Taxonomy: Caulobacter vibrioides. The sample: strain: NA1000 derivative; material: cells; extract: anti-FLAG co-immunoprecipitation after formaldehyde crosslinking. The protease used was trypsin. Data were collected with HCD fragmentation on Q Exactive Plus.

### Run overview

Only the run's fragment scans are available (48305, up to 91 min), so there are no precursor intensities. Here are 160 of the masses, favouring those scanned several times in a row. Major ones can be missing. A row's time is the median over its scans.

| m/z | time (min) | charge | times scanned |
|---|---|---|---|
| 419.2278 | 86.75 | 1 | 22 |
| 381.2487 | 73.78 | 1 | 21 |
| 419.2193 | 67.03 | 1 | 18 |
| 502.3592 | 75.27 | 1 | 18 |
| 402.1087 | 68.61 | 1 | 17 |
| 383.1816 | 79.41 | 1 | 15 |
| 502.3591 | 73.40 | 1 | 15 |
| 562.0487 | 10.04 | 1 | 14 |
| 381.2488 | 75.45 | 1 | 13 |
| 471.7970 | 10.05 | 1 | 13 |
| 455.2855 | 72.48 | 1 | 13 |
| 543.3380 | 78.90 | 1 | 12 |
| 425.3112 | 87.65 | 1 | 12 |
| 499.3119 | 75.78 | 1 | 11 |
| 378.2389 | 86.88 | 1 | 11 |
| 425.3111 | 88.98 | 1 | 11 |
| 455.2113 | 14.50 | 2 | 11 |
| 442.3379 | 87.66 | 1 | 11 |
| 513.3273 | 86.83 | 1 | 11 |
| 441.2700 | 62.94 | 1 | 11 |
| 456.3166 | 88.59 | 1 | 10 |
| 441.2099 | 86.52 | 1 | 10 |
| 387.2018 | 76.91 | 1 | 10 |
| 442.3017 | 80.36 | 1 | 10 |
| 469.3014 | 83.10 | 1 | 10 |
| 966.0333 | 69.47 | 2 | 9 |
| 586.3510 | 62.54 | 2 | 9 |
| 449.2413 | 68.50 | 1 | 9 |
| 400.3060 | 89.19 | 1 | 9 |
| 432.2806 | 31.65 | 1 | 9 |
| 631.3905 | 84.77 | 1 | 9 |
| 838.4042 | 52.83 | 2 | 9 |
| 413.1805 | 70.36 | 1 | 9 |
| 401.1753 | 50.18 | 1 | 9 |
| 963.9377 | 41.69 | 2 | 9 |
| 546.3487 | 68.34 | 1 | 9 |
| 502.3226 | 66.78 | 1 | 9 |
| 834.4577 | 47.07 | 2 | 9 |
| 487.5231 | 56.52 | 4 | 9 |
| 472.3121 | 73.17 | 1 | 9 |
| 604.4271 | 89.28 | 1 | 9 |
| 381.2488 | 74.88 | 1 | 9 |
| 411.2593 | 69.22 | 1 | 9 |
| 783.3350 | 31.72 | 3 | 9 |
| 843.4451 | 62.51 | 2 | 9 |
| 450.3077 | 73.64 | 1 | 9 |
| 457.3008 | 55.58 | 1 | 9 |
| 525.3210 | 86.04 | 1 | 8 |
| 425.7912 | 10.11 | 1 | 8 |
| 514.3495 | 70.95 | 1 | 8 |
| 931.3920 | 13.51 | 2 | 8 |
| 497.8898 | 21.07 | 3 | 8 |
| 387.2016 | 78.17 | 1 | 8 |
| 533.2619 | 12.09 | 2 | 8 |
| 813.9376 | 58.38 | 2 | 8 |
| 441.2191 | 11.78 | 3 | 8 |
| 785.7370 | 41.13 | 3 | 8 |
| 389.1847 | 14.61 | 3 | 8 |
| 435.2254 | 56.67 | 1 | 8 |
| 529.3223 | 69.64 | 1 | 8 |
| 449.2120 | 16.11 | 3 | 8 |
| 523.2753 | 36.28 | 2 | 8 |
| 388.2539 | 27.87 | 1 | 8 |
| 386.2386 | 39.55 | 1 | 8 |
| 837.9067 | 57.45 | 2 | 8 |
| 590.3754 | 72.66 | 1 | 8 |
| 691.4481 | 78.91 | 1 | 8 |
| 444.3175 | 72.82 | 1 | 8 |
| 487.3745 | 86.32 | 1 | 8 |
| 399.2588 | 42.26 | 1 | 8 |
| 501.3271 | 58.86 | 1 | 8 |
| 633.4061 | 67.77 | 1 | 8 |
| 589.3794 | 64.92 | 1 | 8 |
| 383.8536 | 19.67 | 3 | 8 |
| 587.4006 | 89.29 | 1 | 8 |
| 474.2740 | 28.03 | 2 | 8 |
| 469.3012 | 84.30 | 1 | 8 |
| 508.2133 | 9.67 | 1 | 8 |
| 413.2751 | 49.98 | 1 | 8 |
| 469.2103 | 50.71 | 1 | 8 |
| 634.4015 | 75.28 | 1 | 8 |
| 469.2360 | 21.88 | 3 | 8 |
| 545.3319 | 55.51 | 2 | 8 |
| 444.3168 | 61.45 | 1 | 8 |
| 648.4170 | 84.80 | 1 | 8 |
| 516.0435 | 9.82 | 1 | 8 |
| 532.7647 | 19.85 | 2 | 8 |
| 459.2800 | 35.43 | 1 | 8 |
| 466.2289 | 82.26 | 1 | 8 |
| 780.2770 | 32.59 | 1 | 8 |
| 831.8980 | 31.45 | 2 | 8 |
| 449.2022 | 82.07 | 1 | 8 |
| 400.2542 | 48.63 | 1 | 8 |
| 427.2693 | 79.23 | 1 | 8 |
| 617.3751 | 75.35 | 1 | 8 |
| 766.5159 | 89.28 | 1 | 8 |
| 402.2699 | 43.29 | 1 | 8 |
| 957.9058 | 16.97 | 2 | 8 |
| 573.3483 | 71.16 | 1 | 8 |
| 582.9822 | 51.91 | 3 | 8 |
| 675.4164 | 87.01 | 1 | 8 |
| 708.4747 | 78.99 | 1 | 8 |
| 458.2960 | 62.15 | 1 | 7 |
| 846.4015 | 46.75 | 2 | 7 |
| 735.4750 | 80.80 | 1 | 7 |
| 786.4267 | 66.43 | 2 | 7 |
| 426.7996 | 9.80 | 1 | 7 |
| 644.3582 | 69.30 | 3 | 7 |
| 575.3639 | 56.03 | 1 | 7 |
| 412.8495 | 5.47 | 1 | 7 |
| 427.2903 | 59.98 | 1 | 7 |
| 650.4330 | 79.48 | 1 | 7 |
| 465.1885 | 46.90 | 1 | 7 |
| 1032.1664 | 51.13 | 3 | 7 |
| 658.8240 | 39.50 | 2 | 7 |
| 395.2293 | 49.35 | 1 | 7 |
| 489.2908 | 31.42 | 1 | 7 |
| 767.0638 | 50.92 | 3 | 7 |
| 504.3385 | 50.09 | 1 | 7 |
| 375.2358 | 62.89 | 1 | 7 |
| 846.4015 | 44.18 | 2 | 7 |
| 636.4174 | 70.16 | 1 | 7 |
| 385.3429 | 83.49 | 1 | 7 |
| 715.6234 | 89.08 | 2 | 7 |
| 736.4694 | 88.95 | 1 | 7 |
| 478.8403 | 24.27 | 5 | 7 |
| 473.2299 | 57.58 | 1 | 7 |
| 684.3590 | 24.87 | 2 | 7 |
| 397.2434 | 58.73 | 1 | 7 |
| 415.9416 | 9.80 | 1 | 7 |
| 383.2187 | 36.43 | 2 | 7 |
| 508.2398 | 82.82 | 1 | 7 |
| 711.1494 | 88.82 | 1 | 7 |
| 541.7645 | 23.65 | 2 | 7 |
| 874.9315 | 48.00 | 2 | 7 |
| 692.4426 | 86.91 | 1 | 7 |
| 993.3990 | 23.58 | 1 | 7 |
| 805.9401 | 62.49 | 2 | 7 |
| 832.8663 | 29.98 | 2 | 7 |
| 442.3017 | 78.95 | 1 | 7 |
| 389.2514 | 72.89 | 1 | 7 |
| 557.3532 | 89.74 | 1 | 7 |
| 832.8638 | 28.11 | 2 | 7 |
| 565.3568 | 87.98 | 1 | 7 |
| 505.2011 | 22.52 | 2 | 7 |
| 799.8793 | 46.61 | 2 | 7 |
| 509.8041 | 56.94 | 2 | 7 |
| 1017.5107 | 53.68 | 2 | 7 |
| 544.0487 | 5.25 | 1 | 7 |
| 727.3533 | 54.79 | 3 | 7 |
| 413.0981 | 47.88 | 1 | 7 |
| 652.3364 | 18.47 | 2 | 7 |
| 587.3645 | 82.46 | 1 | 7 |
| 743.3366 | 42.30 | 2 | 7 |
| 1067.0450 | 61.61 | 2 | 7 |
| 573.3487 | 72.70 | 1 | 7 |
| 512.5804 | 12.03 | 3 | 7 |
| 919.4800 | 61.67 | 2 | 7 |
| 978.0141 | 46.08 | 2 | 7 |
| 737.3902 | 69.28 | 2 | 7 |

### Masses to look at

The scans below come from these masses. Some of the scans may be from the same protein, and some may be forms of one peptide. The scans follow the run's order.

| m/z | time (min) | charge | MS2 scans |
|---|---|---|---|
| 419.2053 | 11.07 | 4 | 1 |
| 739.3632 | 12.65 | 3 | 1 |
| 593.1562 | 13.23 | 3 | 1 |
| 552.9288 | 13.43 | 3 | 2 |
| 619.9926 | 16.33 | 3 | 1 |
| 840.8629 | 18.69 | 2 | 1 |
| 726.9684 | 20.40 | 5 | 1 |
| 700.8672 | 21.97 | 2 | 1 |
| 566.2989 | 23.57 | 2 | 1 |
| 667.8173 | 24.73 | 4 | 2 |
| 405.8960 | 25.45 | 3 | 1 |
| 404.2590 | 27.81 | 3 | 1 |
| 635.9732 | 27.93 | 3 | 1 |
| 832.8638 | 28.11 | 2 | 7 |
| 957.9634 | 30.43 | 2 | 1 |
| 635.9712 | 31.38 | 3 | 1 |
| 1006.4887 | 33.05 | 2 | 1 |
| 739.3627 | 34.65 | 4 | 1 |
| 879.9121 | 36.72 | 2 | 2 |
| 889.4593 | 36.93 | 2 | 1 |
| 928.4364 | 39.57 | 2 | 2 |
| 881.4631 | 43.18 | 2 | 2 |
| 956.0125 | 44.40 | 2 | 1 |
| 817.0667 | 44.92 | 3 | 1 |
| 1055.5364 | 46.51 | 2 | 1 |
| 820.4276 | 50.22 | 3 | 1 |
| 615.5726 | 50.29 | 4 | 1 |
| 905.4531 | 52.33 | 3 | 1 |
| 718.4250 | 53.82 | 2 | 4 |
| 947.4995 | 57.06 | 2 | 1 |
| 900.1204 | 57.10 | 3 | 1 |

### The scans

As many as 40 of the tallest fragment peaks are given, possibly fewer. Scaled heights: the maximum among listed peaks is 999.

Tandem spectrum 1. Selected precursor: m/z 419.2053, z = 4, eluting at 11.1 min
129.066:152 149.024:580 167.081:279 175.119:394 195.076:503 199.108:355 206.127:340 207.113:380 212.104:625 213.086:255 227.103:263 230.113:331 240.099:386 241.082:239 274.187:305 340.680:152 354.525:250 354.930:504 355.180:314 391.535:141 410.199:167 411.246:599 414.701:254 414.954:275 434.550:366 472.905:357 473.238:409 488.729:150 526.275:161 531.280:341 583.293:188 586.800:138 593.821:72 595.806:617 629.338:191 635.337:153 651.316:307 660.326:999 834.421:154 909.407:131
Candidate peptides:
1) QEPEEARPGPGDHVR - 0.99
Source protein: Holdfast synthesis protein HfsA (hfsA, A0A0H3CCB5)
Peak identities:
| m/z | ion |
|---|---|
| 175.119 | y1 |
| 274.187 | y2 |
| 411.246 | y3 |
| 206.127 | y3 2+ |
| 526.275 | y4 |
| 583.293 | y5 |
| 340.680 | y6 2+ |
| 834.421 | y8 |
| 531.280 | y10 2+ |
| 354.525 | y10 3+ |
| 595.806 | y11 2+ |
| 660.326 | y12 2+ |
| 472.905 | y13 3+ |
| 354.930 | y13 4+ |
| 586.800 | y11-H2O 2+ |
| 651.316 | y12-H2O 2+ |
| 240.099 | b2-H2O |
| 241.082 | b2-NH3 |
| 488.729 | b9-H2O 2+ |
| 230.113 | a2 |
| 414.701 | precursor-H2O 4+ |
| 199.108 | internal EP-CO |
| 212.104 | internal GPG |
| 227.103 | internal EP |
| 355.180 | y13 4+ M+1 |
| 414.954 | precursor-H2O 4+ M+1 |
| 473.238 | y13 3+ M+1 |

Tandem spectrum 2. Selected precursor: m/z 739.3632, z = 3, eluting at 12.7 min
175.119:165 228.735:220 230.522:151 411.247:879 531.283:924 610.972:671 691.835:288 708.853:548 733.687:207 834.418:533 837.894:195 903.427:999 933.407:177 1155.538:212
Against scan 1, the neutral mass is about 542.28 Da heavier. Shared peaks include scan 1's y1, y3, y8 and y10 2+.
Candidate peptides:
1) SALDRQEPEEARPGPGDHVR - 0.90
Source protein: Holdfast synthesis protein HfsA (hfsA, A0A0H3CCB5)
Peak identities:
| m/z | ion |
|---|---|
| 175.119 | y1 |
| 411.247 | y3 |
| 834.418 | y8 |
| 531.283 | y10 2+ |
| 708.853 | y13 2+ |
| 1155.538 | b10 |
| 691.835 | b12 2+ |
| 903.427 | b17 2+ |
| 733.687 | precursor-NH3 3+ |

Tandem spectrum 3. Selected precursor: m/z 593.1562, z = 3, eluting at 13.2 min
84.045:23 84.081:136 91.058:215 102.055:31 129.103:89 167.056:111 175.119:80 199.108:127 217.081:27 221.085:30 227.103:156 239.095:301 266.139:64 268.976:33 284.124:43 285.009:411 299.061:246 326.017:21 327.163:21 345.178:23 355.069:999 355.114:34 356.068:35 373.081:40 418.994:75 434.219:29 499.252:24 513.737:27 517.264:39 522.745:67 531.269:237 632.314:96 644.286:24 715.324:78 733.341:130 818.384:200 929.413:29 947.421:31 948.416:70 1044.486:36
Candidate peptides: unidentified
Some peaks fit a peptide that may have been co-isolated: TDKTDTAPEGETPMQR, 3+, precursor 592.94. Ions: y1 175.119, b2 217.081, b3 345.178, y3 434.219, y4 531.269, y5 632.314, b7 733.341, y7 818.384, y8 947.421

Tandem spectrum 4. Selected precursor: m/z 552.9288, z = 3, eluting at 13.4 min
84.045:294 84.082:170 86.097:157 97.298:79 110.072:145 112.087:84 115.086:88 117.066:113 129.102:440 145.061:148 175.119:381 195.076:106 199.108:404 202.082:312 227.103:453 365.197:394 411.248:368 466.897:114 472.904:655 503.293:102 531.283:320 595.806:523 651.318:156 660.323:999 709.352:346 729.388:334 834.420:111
Compared with scan 1, the neutral mass is about 17.03 Da lighter. The peaks in common include scan 1's y1, y3, y8, y10 2+, y11 2+, y12 2+ and y13 3+.
Candidate peptides:
1) (pyro)-QEPEEARPGPGDHVR - 0.90
Source protein: Holdfast synthesis protein HfsA (hfsA, A0A0H3CCB5)
Peak identities:
| m/z | ion |
|---|---|
| 175.119 | y1 |
| 411.248 | y3 |
| 834.420 | y8 |
| 531.283 | y10 2+ |
| 595.806 | y11 2+ |
| 660.323 | y12 2+ |
| 472.904 | y13 3+ |
| 651.318 | y12-H2O 2+ |
| 84.045 | a1 |
| 199.108 | internal EP-CO |
| 227.103 | internal EP |
| 110.072 | immonium H |
| 112.087 | immonium R-NH3 |

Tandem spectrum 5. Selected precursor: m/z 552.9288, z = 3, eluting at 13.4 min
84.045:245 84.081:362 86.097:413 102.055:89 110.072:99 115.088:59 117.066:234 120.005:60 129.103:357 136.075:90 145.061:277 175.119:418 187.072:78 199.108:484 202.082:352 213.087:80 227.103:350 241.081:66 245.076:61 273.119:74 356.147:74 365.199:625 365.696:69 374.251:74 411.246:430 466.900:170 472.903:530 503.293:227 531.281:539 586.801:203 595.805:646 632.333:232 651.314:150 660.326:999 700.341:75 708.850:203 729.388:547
The same precursor as scan 4 and at about the same time. The peaks in common include scan 4's y1, y3, y10 2+, y11 2+, y12 2+ and y13 3+.
Candidate peptides:
1) (pyro)-QEPEEARPGPGDHVR - 0.90
Source protein: Holdfast synthesis protein HfsA (hfsA, A0A0H3CCB5)
Peak identities:
| m/z | ion |
|---|---|
| 175.119 | y1 |
| 411.246 | y3 |
| 531.281 | y10 2+ |
| 595.805 | y11 2+ |
| 660.326 | y12 2+ |
| 708.850 | y13 2+ |
| 472.903 | y13 3+ |
| 241.081 | b2 |
| 586.801 | y11-H2O 2+ |
| 651.314 | y12-H2O 2+ |
| 700.341 | y13-NH3 2+ |
| 84.045 | a1 |
| 213.087 | a2 |
| 199.108 | internal EP-CO |
| 227.103 | internal EP |
| 356.147 | internal EPE |
| 102.055 | immonium E |
| 110.072 | immonium H |

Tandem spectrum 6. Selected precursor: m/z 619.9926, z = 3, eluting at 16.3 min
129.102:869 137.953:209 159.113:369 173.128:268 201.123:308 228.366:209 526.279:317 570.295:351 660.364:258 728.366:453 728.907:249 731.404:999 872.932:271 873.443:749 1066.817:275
Candidate peptides:
1) LSSDKAGPDKQAAEALTR - 0.60
Source protein: DNA-directed DNA polymerase (CCNA_03867, A0A0H3CCP5), if the peptide is right
Peak identities:
| m/z | ion |
|---|---|
| 660.364 | y6 |
| 731.404 | y7 |
| 872.932 | y17 2+ |
| 201.123 | b2 |
| 173.128 | a2 |

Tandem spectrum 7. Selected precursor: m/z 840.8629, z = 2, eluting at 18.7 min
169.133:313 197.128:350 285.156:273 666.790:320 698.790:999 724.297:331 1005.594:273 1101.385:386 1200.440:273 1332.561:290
Candidate peptides:
1) VANPVVDM(ox)DGDEM(ox)TR - 0.90
Source protein: Isocitrate dehydrogenase [NADP] (CCNA_02607, A0A0H3C9I5)
Peak identities:
| m/z | ion |
|---|---|
| 724.297 | y6 |
| 1101.385 | y9 |
| 1200.440 | y10 |
| 698.790 | y12 2+ |
| 285.156 | b3 |
| 666.790 | y12-CH4SO 2+ |
| 169.133 | internal PV-CO |
| 197.128 | internal PV |

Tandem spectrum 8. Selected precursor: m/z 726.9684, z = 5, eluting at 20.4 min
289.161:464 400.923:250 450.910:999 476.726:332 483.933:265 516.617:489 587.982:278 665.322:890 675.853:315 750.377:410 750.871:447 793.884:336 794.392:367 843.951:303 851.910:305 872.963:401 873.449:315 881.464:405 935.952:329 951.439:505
Candidate peptides:
1) RFHRPLRGSGADVPASGPADSGLGLAHPGHAGAGDGGR - 0.60
Source protein: Holdfast synthesis protein HfsA (hfsA, A0A0H3CCB5), if the peptide is right
Peak identities:
| m/z | ion |
|---|---|
| 289.161 | y3 |
| 951.439 | y11 |
| 665.322 | y15 2+ |
| 750.377 | y17 2+ |
| 793.884 | y18 2+ |
| 675.853 | b12 2+ |
| 450.910 | b12 3+ |
| 483.933 | b13 3+ |
| 881.464 | b17 2+ |
| 587.982 | b17 3+ |
| 843.951 | b16-H2O 2+ |
| 872.963 | b17-NH3 2+ |
| 794.392 | y18 2+ M+1 |

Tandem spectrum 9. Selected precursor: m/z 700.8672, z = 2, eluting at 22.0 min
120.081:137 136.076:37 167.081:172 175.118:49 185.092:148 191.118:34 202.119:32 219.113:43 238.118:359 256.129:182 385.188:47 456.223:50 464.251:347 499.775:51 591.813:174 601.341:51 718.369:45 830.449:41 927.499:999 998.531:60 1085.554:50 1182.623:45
Candidate peptides:
1) FAPSAPGATGAAVQR - 0.99
Source protein: Holdfast synthesis protein HfsA (hfsA, A0A0H3CCB5)
Peak identities:
| m/z | ion |
|---|---|
| 175.118 | y1 |
| 601.341 | y6 |
| 830.449 | y9 |
| 927.499 | y10 |
| 464.251 | y10 2+ |
| 998.531 | y11 |
| 499.775 | y11 2+ |
| 1085.554 | y12 |
| 1182.623 | y13 |
| 591.813 | y13 2+ |
| 219.113 | b2 |
| 385.188 | b4-H2O |
| 456.223 | b5-H2O |
| 191.118 | a2 |
| 167.081 | internal PS-H2O |
| 185.092 | internal PS |
| 238.118 | internal APS-H2O |
| 256.129 | internal APS |
| 120.081 | immonium F |

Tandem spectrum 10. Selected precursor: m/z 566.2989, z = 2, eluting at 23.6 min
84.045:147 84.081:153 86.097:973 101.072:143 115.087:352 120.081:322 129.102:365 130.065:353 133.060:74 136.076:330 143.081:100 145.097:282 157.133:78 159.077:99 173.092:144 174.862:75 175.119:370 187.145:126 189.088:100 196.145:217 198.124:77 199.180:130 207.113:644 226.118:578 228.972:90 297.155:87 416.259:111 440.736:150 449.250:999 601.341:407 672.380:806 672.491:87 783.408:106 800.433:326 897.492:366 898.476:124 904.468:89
Candidate peptides:
1) SFPQAGQGALR - 0.99
Source protein: Probable ATP-binding protein YbiT (CCNA_01050, A0A0H3C5C8)
Peak identities:
| m/z | ion |
|---|---|
| 175.119 | y1 |
| 416.259 | y4 |
| 601.341 | y6 |
| 672.380 | y7 |
| 800.433 | y8 |
| 897.492 | y9 |
| 449.250 | y9 2+ |
| 783.408 | y8-NH3 |
| 440.736 | y9-NH3 2+ |
| 207.113 | a2 |
| 198.124 | internal PQ-CO |
| 226.118 | internal PQ |
| 297.155 | internal PQA |
| 84.045 | immonium Q-NH3 |
| 86.097 | immonium L/I |
| 101.072 | immonium Q |
| 120.081 | immonium F |

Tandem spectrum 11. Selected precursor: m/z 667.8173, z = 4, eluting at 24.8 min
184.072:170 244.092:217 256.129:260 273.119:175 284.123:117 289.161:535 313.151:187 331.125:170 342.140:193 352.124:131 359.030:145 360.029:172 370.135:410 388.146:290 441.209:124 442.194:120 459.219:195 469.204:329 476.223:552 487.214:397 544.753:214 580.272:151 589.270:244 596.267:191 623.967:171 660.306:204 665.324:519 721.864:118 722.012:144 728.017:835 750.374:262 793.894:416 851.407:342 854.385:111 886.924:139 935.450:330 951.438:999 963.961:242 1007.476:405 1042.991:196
Candidate peptides:
1) GSGADVPASGPADSGLGLAHPGHAGAGDGGR - 0.99
Source protein: Holdfast synthesis protein HfsA (hfsA, A0A0H3CCB5)
Peak identities:
| m/z | ion |
|---|---|
| 289.161 | y3 |
| 589.270 | y7 |
| 660.306 | y8 |
| 854.385 | y10 |
| 951.438 | y11 |
| 476.223 | y11 2+ |
| 544.753 | y12 2+ |
| 580.272 | y13 2+ |
| 665.324 | y15 2+ |
| 721.864 | y16 2+ |
| 750.374 | y17 2+ |
| 793.894 | y18 2+ |
| 851.407 | y19 2+ |
| 886.924 | y20 2+ |
| 935.450 | y21 2+ |
| 623.967 | y21 3+ |
| 963.961 | y22 2+ |
| 1007.476 | y23 2+ |
| 1042.991 | y24 2+ |
| 728.017 | y25 3+ |
| 273.119 | b4 |
| 388.146 | b5 |
| 487.214 | b6 |
| 184.072 | b3-H2O |
| 370.135 | b5-H2O |
| 469.204 | b6-H2O |
| 459.219 | a6 |
| 244.092 | internal GAD |
| 256.129 | internal PAS |
| 284.123 | internal PAD |
| 313.151 | internal PASG |
| 331.125 | internal SGAD |

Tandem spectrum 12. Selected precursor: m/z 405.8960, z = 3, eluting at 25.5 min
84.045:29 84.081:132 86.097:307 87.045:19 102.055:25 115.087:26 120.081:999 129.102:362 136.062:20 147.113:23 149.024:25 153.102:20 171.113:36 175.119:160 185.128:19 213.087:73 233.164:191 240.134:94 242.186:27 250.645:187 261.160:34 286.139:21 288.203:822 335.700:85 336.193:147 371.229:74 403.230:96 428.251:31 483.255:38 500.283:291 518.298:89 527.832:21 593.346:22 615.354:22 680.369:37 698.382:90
Candidate peptides:
1) FLKEPTPDIR - 0.99
Source protein: DNA-directed DNA polymerase (CCNA_03867, A0A0H3CCP5)
Peak identities:
| m/z | ion |
|---|---|
| 175.119 | y1 |
| 288.203 | y2 |
| 403.230 | y3 |
| 500.283 | y4 |
| 250.645 | y4 2+ |
| 698.382 | y6 |
| 261.160 | b2 |
| 518.298 | b4 |
| 615.354 | b5 |
| 483.255 | y4-NH3 |
| 680.369 | y6-H2O |
| 233.164 | a2 |
| 213.087 | internal PD |
| 242.186 | internal LK |
| 371.229 | internal LKE |
| 84.045 | immonium E-H2O |
| 84.081 | immonium K-NH3 |
| 86.097 | immonium L/I |
| 102.055 | immonium E |
| 120.081 | immonium F |

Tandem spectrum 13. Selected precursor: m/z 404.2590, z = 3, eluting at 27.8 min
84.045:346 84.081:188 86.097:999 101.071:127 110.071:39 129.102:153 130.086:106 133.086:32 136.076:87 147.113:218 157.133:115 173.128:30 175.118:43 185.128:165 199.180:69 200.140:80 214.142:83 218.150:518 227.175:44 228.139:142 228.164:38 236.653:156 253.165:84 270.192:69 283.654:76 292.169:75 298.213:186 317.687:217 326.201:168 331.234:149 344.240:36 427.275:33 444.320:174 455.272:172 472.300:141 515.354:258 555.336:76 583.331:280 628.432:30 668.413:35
Candidate peptides:
1) LRGQQLALIAK - 0.99
Source protein: Parvulin-like PPIase (CC_1688, Q9A7N3)
Peak identities:
| m/z | ion |
|---|---|
| 147.113 | y1 |
| 218.150 | y2 |
| 331.234 | y3 |
| 444.320 | y4 |
| 515.354 | y5 |
| 628.432 | y6 |
| 270.192 | b2 |
| 455.272 | b4 |
| 228.139 | b4 2+ |
| 583.331 | b5 |
| 292.169 | b5 2+ |
| 129.102 | y1-H2O |
| 130.086 | y1-NH3 |
| 200.140 | y2-H2O |
| 253.165 | b2-NH3 |
| 283.654 | b5-NH3 2+ |
| 427.275 | a4 |
| 555.336 | a5 |
| 157.133 | internal LA-CO |
| 185.128 | internal LA |
| 199.180 | internal LI-CO |
| 227.175 | internal LI |
| 298.213 | internal LAL |
| 84.045 | immonium Q-NH3 |
| 84.081 | immonium K-NH3 |
| 86.097 | immonium L/I |
| 101.071 | immonium Q |

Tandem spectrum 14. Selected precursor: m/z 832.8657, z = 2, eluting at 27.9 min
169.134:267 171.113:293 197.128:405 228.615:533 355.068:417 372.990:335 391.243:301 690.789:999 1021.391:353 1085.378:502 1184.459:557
Against scan 7, this peptide measures about 15.99 Da lighter. Moved by the same mass, divided by the ion's charge: that scan's y9 to 1085.378, y10 to 1184.459, y12 2+ to 690.789.
Candidate peptides:
1) VANPVVDM(ox)DGDEMTR - 0.65
2) VANPVVDMDGDEM(ox)TR - 0.25
Source protein: Isocitrate dehydrogenase [NADP] (CCNA_02607, A0A0H3C9I5)
Peak identities, taking the likeliest candidate:
| m/z | ion |
|---|---|
| 1085.378 | y9 |
| 1184.459 | y10 |
| 690.789 | y12 2+ |
| 171.113 | b2 |
| 1021.391 | y9-CH4SO |
| 169.134 | internal PV-CO |
| 197.128 | internal PV |

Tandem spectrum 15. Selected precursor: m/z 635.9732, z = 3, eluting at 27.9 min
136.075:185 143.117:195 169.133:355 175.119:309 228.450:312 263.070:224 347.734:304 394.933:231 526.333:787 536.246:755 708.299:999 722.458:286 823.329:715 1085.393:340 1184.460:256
Candidate peptides:
1) IKVANPVVDM(ox)DGDEMTR - 0.90
Source protein: Isocitrate dehydrogenase [NADP] (CCNA_02607, A0A0H3C9I5)
Peak identities:
| m/z | ion |
|---|---|
| 175.119 | y1 |
| 536.246 | y4 |
| 708.299 | y6 |
| 823.329 | y7 |
| 1085.393 | y9 |
| 1184.460 | y10 |
| 526.333 | b5 |
| 722.458 | b7 |
| 263.070 | internal DM(ox) |

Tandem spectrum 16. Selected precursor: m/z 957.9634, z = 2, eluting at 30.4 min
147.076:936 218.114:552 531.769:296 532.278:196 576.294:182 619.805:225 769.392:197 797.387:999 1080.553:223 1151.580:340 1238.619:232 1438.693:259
Candidate peptides:
1) RGGYVYTPSVASAETASAQ - 0.90
Source protein: Soluble lytic murein transglycosylase SdpA (sdpA, A0A0H3C7P1)
Peak identities:
| m/z | ion |
|---|---|
| 147.076 | y1 |
| 218.114 | y2 |
| 797.387 | b7 |
| 1080.553 | b10 |
| 1151.580 | b11 |
| 576.294 | b11 2+ |
| 1238.619 | b12 |
| 619.805 | b12 2+ |
| 1438.693 | b14 |
| 531.769 | b10-H2O 2+ |

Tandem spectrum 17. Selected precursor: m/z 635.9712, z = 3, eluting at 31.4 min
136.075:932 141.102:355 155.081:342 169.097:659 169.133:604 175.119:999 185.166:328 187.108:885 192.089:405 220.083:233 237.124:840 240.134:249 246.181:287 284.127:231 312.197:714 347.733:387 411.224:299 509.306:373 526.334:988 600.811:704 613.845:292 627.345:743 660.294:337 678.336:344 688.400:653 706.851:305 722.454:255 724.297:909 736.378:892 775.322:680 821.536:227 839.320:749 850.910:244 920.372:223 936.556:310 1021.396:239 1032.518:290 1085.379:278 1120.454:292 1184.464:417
Same precursor as scan 15, but 3 min later. A modification may sit on another residue here, which would move the fragments between the two sites. Recurring here: scan 15's b5, b7, y1, y9 and y10.
Candidate peptides:
1) IKVANPVVDMDGDEM(ox)TR - 0.99
Source protein: Isocitrate dehydrogenase [NADP] (CCNA_02607, A0A0H3C9I5)
Peak identities:
| m/z | ion |
|---|---|
| 175.119 | y1 |
| 724.297 | y6 |
| 839.320 | y7 |
| 1085.379 | y9 |
| 1184.464 | y10 |
| 526.334 | b5 |
| 312.197 | b6 2+ |
| 722.454 | b7 |
| 821.536 | b8 |
| 936.556 | b9 |
| 660.294 | y6-CH4SO |
| 775.322 | y7-CH4SO |
| 1120.454 | y10-CH4SO |
| 509.306 | b5-NH3 |
| 411.224 | internal PVVD |

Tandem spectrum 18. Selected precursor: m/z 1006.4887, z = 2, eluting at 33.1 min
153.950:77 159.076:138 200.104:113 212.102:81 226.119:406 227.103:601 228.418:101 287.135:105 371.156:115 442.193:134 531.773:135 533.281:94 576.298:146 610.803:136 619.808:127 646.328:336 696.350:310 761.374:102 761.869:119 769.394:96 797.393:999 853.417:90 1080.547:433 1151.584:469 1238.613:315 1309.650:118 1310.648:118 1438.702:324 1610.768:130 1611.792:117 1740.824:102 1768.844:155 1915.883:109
Compared with scan 16, this peptide measures about 97.05 Da heavier. Recurring here: scan 16's b7, b10, b11, b11 2+, b12, b12 2+ and b14.
Candidate peptides:
1) RGGYVYTPSVASAETASAQP - 0.99
Source protein: Soluble lytic murein transglycosylase SdpA (sdpA, A0A0H3C7P1)
Peak identities:
| m/z | ion |
|---|---|
| 533.281 | b5 |
| 696.350 | b6 |
| 797.393 | b7 |
| 1080.547 | b10 |
| 1151.584 | b11 |
| 576.298 | b11 2+ |
| 1238.613 | b12 |
| 619.808 | b12 2+ |
| 1309.650 | b13 |
| 1438.702 | b14 |
| 1610.768 | b16 |
| 1768.844 | b18 |
| 226.119 | y2-H2O |
| 227.103 | y2-NH3 |
| 531.773 | b10-H2O 2+ |
| 610.803 | b12-H2O 2+ |
| 646.328 | b13-H2O 2+ |
| 761.374 | b15-H2O 2+ |
| 761.869 | b15-NH3 2+ |
| 769.394 | a7 |
| 159.076 | internal AS |
| 200.104 | internal AQ |
| 287.135 | internal SAQ |
| 1310.648 | b13 M+1 |

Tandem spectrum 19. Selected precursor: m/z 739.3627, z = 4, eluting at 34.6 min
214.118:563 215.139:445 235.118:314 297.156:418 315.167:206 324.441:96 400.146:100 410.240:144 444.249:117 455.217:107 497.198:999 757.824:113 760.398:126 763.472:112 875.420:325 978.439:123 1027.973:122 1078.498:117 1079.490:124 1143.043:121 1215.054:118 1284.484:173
Candidate peptides:
1) NVTIVGSQTVLLTDTKPDHGEHDPHDE - 0.90
Source protein: Stalk cross-band protein StpD (stpD, A0A0H3C9Z9)
Peak identities:
| m/z | ion |
|---|---|
| 400.146 | y3 |
| 497.198 | y4 |
| 1284.484 | y11 |
| 978.439 | y17 2+ |
| 1027.973 | y18 2+ |
| 1078.498 | y19 2+ |
| 214.118 | b2 |
| 315.167 | b3 |
| 297.156 | b3-H2O |
| 410.240 | b4-H2O |
| 215.139 | internal TI |
| 235.118 | internal PH |

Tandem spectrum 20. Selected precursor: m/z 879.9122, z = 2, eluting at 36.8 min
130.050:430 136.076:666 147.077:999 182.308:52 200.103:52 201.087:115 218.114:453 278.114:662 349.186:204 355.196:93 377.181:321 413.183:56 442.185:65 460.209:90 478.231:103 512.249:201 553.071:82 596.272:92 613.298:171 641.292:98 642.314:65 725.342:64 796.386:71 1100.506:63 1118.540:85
Against scan 16, the neutral mass is about 156.10 Da lighter. The peaks in common include scan 16's y1 and y2. Moved by the same mass: that scan's b7 to 641.292 (b6 here).
Candidate peptides:
1) GGYVYTPSVASAETASAQ - 0.90
Source protein: Soluble lytic murein transglycosylase SdpA (sdpA, A0A0H3C7P1)
Peak identities:
| m/z | ion |
|---|---|
| 147.077 | y1 |
| 218.114 | y2 |
| 1118.540 | y12 |
| 278.114 | b3 |
| 377.181 | b4 |
| 641.292 | b6 |
| 130.050 | y1-NH3 |
| 200.103 | y2-H2O |
| 201.087 | y2-NH3 |
| 349.186 | a4 |
| 613.298 | a6 |
| 355.196 | internal PSVA |
| 136.076 | immonium Y |

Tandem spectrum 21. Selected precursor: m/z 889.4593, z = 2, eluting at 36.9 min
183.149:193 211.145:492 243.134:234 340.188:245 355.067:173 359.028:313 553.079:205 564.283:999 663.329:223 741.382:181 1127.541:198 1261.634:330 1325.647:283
Candidate peptides:
1) IEPLPTPM(ox)AATPAEPAR - 0.90
Source protein: Bactofilin A BacA (bacA, A0A0H3C8L7)
Peak identities:
| m/z | ion |
|---|---|
| 741.382 | y7 |
| 1127.541 | y11 |
| 564.283 | y11 2+ |
| 1325.647 | y13 |
| 663.329 | y13 2+ |
| 243.134 | b2 |
| 340.188 | b3 |
| 183.149 | internal PL-CO |
| 211.145 | internal PL |

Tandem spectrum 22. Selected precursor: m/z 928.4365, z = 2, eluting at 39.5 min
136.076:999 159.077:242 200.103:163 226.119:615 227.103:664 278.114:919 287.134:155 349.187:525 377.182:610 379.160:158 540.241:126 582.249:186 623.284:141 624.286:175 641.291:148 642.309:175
Against scan 20, this peptide measures about 97.05 Da heavier. Recurring here: that scan's b3, b4 and b6.
Candidate peptides:
1) GGYVYTPSVASAETASAQP - 0.60
Source protein: Soluble lytic murein transglycosylase SdpA (sdpA, A0A0H3C7P1), if the peptide is right
Peak identities:
| m/z | ion |
|---|---|
| 278.114 | b3 |
| 377.182 | b4 |
| 540.241 | b5 |
| 641.291 | b6 |
| 226.119 | y2-H2O |
| 227.103 | y2-NH3 |
| 623.284 | b6-H2O |
| 349.187 | a4 |
| 159.077 | internal AS |
| 200.103 | internal AQ |
| 287.134 | internal SAQ |
| 136.076 | immonium Y |

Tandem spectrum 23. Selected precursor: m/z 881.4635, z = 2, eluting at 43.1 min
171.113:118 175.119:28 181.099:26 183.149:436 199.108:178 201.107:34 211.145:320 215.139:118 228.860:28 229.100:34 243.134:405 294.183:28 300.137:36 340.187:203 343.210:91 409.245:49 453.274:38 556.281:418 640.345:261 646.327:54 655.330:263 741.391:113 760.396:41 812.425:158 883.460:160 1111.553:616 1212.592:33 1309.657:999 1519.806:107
Compared with scan 21, this peptide measures about 15.99 Da lighter. Shared peaks include that scan's b2, b3 and y7. Moved by the same mass, divided by the ion's charge: that scan's y11 to 1111.553, y11 2+ to 556.281, y13 to 1309.657, y13 2+ to 655.330.
Candidate peptides:
1) IEPLPTPMAATPAEPAR - 0.99
Source protein: Bactofilin A BacA (bacA, A0A0H3C8L7)
Peak identities:
| m/z | ion |
|---|---|
| 175.119 | y1 |
| 343.210 | y3 |
| 640.345 | y6 |
| 741.391 | y7 |
| 812.425 | y8 |
| 883.460 | y9 |
| 1111.553 | y11 |
| 556.281 | y11 2+ |
| 1212.592 | y12 |
| 1309.657 | y13 |
| 655.330 | y13 2+ |
| 1519.806 | y15 |
| 760.396 | y15 2+ |
| 243.134 | b2 |
| 340.187 | b3 |
| 453.274 | b4 |
| 646.327 | y13-H2O 2+ |
| 215.139 | a2 |
| 171.113 | internal PT-CO |
| 181.099 | internal PT-H2O |
| 183.149 | internal PL-CO |
| 199.108 | internal PT |
| 201.107 | internal PM-CO |
| 211.145 | internal PL |
| 229.100 | internal PM |
| 300.137 | internal PMA |
| 409.245 | internal PLPT |

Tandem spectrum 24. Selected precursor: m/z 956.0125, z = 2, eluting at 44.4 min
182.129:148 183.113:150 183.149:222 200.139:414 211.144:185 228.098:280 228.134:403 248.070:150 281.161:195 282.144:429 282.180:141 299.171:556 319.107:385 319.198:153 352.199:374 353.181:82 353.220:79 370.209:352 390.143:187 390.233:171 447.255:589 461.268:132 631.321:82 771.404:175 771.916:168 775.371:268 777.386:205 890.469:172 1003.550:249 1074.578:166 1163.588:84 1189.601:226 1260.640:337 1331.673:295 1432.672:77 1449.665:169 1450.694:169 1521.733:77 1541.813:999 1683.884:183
Candidate peptides:
1) QVAAPLAADATEAQIAAATK - 0.99
Source protein: Parvulin-like PPIase (CC_1688, Q9A7N3)
Peak identities:
| m/z | ion |
|---|---|
| 319.198 | y3 |
| 390.233 | y4 |
| 461.268 | y5 |
| 1003.550 | y10 |
| 1074.578 | y11 |
| 1189.601 | y12 |
| 1260.640 | y13 |
| 1331.673 | y14 |
| 1541.813 | y16 |
| 771.404 | y16 2+ |
| 1683.884 | y18 |
| 228.134 | b2 |
| 299.171 | b3 |
| 370.209 | b4 |
| 281.161 | b3-H2O |
| 282.144 | b3-NH3 |
| 352.199 | b4-H2O |
| 353.181 | b4-NH3 |
| 890.469 | b10-H2O |
| 200.139 | a2 |
| 183.149 | internal PL-CO |
| 211.144 | internal PL |
| 282.180 | internal APL |
| 353.220 | internal AAPL |

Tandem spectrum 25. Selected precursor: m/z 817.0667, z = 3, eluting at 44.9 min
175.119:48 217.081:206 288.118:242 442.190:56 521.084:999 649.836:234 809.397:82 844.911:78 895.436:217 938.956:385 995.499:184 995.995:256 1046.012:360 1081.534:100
Candidate peptides:
1) TDAATLSTAGFDLTPPTEAERER - 0.90
Source protein: Peptide methionine sulfoxide reductase MsrB (msrB, B8GY23)
Peak identities:
| m/z | ion |
|---|---|
| 175.119 | y1 |
| 649.836 | y11 2+ |
| 809.397 | y14 2+ |
| 844.911 | y15 2+ |
| 895.436 | y16 2+ |
| 938.956 | y17 2+ |
| 995.499 | y18 2+ |
| 1046.012 | y19 2+ |
| 1081.534 | y20 2+ |
| 217.081 | b2 |
| 288.118 | b3 |
| 442.190 | b5-H2O |
| 995.995 | y18 2+ M+1 |

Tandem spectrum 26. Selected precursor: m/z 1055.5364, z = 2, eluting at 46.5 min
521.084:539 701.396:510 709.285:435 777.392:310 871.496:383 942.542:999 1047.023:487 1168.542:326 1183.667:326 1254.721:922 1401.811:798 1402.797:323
Candidate peptides:
1) DADAAAGHFAQIAAVGASPITR - 0.90
Source protein: Soluble lytic murein transglycosylase SdpA (sdpA, A0A0H3C7P1)
Peak identities:
| m/z | ion |
|---|---|
| 701.396 | y7 |
| 871.496 | y9 |
| 942.542 | y10 |
| 1183.667 | y12 |
| 1254.721 | y13 |
| 1401.811 | y14 |
| 709.285 | b8 |
| 1168.542 | b12 |
| 1047.023 | precursor-NH3 2+ |

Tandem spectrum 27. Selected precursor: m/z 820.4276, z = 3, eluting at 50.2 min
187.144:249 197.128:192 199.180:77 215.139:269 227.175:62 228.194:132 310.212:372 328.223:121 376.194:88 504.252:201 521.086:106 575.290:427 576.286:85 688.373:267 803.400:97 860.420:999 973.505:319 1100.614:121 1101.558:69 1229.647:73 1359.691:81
Candidate peptides:
1) ITIISTDKEVEEQIGDIAQSNR - 0.99
Source protein: Parvulin-like PPIase (CC_1688, Q9A7N3)
Peak identities:
| m/z | ion |
|---|---|
| 376.194 | y3 |
| 504.252 | y4 |
| 575.290 | y5 |
| 688.373 | y6 |
| 803.400 | y7 |
| 860.420 | y8 |
| 973.505 | y9 |
| 1101.558 | y10 |
| 215.139 | b2 |
| 328.223 | b3 |
| 1100.614 | b10 |
| 197.128 | b2-H2O |
| 310.212 | b3-H2O |
| 187.144 | a2 |
| 199.180 | internal II-CO |
| 227.175 | internal II |

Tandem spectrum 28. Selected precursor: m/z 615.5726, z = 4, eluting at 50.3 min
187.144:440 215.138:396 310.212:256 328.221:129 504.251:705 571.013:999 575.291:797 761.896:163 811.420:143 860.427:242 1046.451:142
Same neutral mass as scan 27, in a different charge state and at about the same time. The peaks in common include scan 27's b2, b3, y4, y5 and y8.
Candidate peptides:
1) ITIISTDKEVEEQIGDIAQSNR - 0.60
Source protein: Parvulin-like PPIase (CC_1688, Q9A7N3), if the peptide is right
Peak identities:
| m/z | ion |
|---|---|
| 504.251 | y4 |
| 575.291 | y5 |
| 860.427 | y8 |
| 215.138 | b2 |
| 328.221 | b3 |
| 310.212 | b3-H2O |
| 187.144 | a2 |

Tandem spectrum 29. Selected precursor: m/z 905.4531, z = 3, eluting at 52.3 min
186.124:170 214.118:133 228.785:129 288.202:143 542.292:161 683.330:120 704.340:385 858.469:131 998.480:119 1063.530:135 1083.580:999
Candidate peptides:
1) LLM(ox)ATSGMQPTQENLPQIEQEALR - 0.30
2) LLMATSGM(ox)QPTQENLPQIEQEALR - 0.25
Source protein: Parvulin-like PPIase (CC_1688, Q9A7N3), if the peptide is right
Peak identities, taking the likeliest candidate:
| m/z | ion |
|---|---|
| 288.202 | y2 |
| 858.469 | y7 |
| 1083.580 | y9 |
| 542.292 | y9 2+ |

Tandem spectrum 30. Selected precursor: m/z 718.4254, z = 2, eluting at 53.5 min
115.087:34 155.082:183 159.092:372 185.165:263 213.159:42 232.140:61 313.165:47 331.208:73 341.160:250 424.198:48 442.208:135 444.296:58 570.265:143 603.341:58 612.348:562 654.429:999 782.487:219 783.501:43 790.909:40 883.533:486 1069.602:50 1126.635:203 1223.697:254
Candidate peptides:
1) LVPGWTQPIIVGR - 0.99
Source protein: Isocitrate dehydrogenase [NADP] (CCNA_02607, A0A0H3C9I5)
Peak identities:
| m/z | ion |
|---|---|
| 232.140 | y2 |
| 331.208 | y3 |
| 444.296 | y4 |
| 654.429 | y6 |
| 782.487 | y7 |
| 883.533 | y8 |
| 1126.635 | y10 |
| 1223.697 | y11 |
| 612.348 | y11 2+ |
| 213.159 | b2 |
| 603.341 | y11-H2O 2+ |
| 185.165 | a2 |
| 155.082 | internal PG |
| 341.160 | internal PGW |
| 442.208 | internal PGWT |
| 570.265 | internal PGWTQ |
| 159.092 | immonium W |

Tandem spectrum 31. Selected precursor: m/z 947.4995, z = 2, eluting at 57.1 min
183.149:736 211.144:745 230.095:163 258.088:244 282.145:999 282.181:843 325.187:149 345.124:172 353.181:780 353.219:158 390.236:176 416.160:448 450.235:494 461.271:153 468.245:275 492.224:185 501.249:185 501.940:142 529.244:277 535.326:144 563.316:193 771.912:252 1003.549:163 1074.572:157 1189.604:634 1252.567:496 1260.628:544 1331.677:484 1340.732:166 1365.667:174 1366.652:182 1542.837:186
Compared with scan 24, the neutral mass is about 17.03 Da lighter. Recurring here: that scan's y4, y5, y10, y11, y12, y13 and y14. Shifted by that mass: scan 24's b3 to 282.145, b4 to 353.181.
Candidate peptides:
1) (pyro)-QVAAPLAADATEAQIAAATK - 0.99
Source protein: Parvulin-like PPIase (CC_1688, Q9A7N3)
Peak identities:
| m/z | ion |
|---|---|
| 390.236 | y4 |
| 461.271 | y5 |
| 1003.549 | y10 |
| 1074.572 | y11 |
| 1189.604 | y12 |
| 1260.628 | y13 |
| 1331.677 | y14 |
| 282.145 | b3 |
| 353.181 | b4 |
| 450.235 | b5 |
| 563.316 | b6 |
| 325.187 | a4 |
| 535.326 | a6 |
| 183.149 | internal PL-CO |
| 211.144 | internal PL |
| 282.181 | internal APL |
| 353.219 | internal AAPL |
| 468.245 | internal PLAAD |

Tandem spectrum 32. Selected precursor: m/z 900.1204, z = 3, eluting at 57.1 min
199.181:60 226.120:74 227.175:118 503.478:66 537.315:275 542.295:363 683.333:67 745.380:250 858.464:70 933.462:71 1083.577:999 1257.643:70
Candidate peptides:
1) LLMATSGMQPTQENLPQIEQEALR - 0.60
Source protein: Parvulin-like PPIase (CC_1688, Q9A7N3), if the peptide is right
Peak identities:
| m/z | ion |
|---|---|
| 745.380 | y6 |
| 858.464 | y7 |
| 1083.577 | y9 |
| 542.295 | y9 2+ |
| 227.175 | b2 |
| 933.462 | b9 |
| 199.181 | a2 |
| 226.120 | internal QP |
| 683.333 | internal PTQENL |

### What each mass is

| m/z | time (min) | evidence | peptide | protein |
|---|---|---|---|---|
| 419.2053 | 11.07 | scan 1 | QEPEEARPGPGDHVR | hfsA |
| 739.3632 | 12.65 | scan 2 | SALDRQEPEEARPGPGDHVR | hfsA |
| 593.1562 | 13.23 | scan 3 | unassigned | - |
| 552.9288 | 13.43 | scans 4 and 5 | (pyro)-QEPEEARPGPGDHVR | hfsA |
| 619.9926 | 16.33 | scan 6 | LSSDKAGPDKQAAEALTR (uncertain) | DNA-directed DNA polymerase (A0A0H3CCP5), if the peptide is right |
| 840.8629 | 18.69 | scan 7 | VANPVVDM(ox)DGDEM(ox)TR | Isocitrate dehydrogenase [NADP] (A0A0H3C9I5) |
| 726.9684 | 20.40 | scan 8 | RFHRPLRGSGADVPASGPADSGLGLAHPGHAGAGDGGR (uncertain) | hfsA, if the peptide is right |
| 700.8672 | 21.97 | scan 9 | FAPSAPGATGAAVQR | hfsA |
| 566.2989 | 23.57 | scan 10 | SFPQAGQGALR | Probable ATP-binding protein YbiT (A0A0H3C5C8) |
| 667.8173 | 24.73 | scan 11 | GSGADVPASGPADSGLGLAHPGHAGAGDGGR | hfsA |
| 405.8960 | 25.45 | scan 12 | FLKEPTPDIR | DNA-directed DNA polymerase (A0A0H3CCP5) |
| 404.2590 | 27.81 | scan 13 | LRGQQLALIAK | Parvulin-like PPIase (Q9A7N3) |
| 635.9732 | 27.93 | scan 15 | IKVANPVVDM(ox)DGDEMTR | Isocitrate dehydrogenase [NADP] (A0A0H3C9I5) |
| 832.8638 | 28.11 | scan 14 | VANPVVDM(ox)DGDEMTR (site uncertain) | Isocitrate dehydrogenase [NADP] (A0A0H3C9I5) |
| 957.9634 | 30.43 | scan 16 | RGGYVYTPSVASAETASAQ | sdpA |
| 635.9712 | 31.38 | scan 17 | IKVANPVVDMDGDEM(ox)TR | Isocitrate dehydrogenase [NADP] (A0A0H3C9I5) |
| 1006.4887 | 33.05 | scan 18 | RGGYVYTPSVASAETASAQP | sdpA |
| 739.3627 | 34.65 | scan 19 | NVTIVGSQTVLLTDTKPDHGEHDPHDE | stpD |
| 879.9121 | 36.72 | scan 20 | GGYVYTPSVASAETASAQ | sdpA |
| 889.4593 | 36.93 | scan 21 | IEPLPTPM(ox)AATPAEPAR | bacA |
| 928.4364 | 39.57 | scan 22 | GGYVYTPSVASAETASAQP (uncertain) | sdpA, if the peptide is right |
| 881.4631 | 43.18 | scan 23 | IEPLPTPMAATPAEPAR | bacA |
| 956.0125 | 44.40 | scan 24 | QVAAPLAADATEAQIAAATK | Parvulin-like PPIase (Q9A7N3) |
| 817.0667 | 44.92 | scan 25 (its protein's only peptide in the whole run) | TDAATLSTAGFDLTPPTEAERER | msrB (rests on one peptide) |
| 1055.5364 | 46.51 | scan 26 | DADAAAGHFAQIAAVGASPITR | sdpA |
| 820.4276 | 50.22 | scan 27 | ITIISTDKEVEEQIGDIAQSNR | Parvulin-like PPIase (Q9A7N3) |
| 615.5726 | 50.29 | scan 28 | ITIISTDKEVEEQIGDIAQSNR (uncertain) | Parvulin-like PPIase (Q9A7N3), if the peptide is right |
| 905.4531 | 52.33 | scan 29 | LLM(ox)ATSGMQPTQENLPQIEQEALR (only a guess) | Parvulin-like PPIase (Q9A7N3), if the peptide is right |
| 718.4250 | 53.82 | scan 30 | LVPGWTQPIIVGR | Isocitrate dehydrogenase [NADP] (A0A0H3C9I5) |
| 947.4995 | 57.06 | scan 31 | (pyro)-QVAAPLAADATEAQIAAATK | Parvulin-like PPIase (Q9A7N3) |
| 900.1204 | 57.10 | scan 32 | LLMATSGMQPTQENLPQIEQEALR (uncertain) | Parvulin-like PPIase (Q9A7N3), if the peptide is right |

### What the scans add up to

- Scans 1, 2, 4, 5, 9 and 11: 4 peptides of Holdfast synthesis protein HfsA (hfsA, A0A0H3CCB5). These scans cover residues 384-398, 442-461 and 469-499 of its 512 residues. Scan 8 may belong here too.
- Scans 7, 14, 15, 17 and 30: 3 peptides of Isocitrate dehydrogenase [NADP] (CCNA_02607, A0A0H3C9I5). These scans cover residues 4-20 and 120-132 of its 403 residues.
- Scans 13, 24, 27 and 31: 3 peptides of Parvulin-like PPIase (CC_1688, Q9A7N3). These scans cover residues 173-194, 368-387 and 476-486 of its 501 residues. Scans 28, 29 and 32 may belong here too.
- Scans 16, 18, 20 and 26: 4 peptides of Soluble lytic murein transglycosylase SdpA (sdpA, A0A0H3C7P1). These scans cover residues 355-376 and 680-699 of its 699 residues. Scan 22 may belong here too.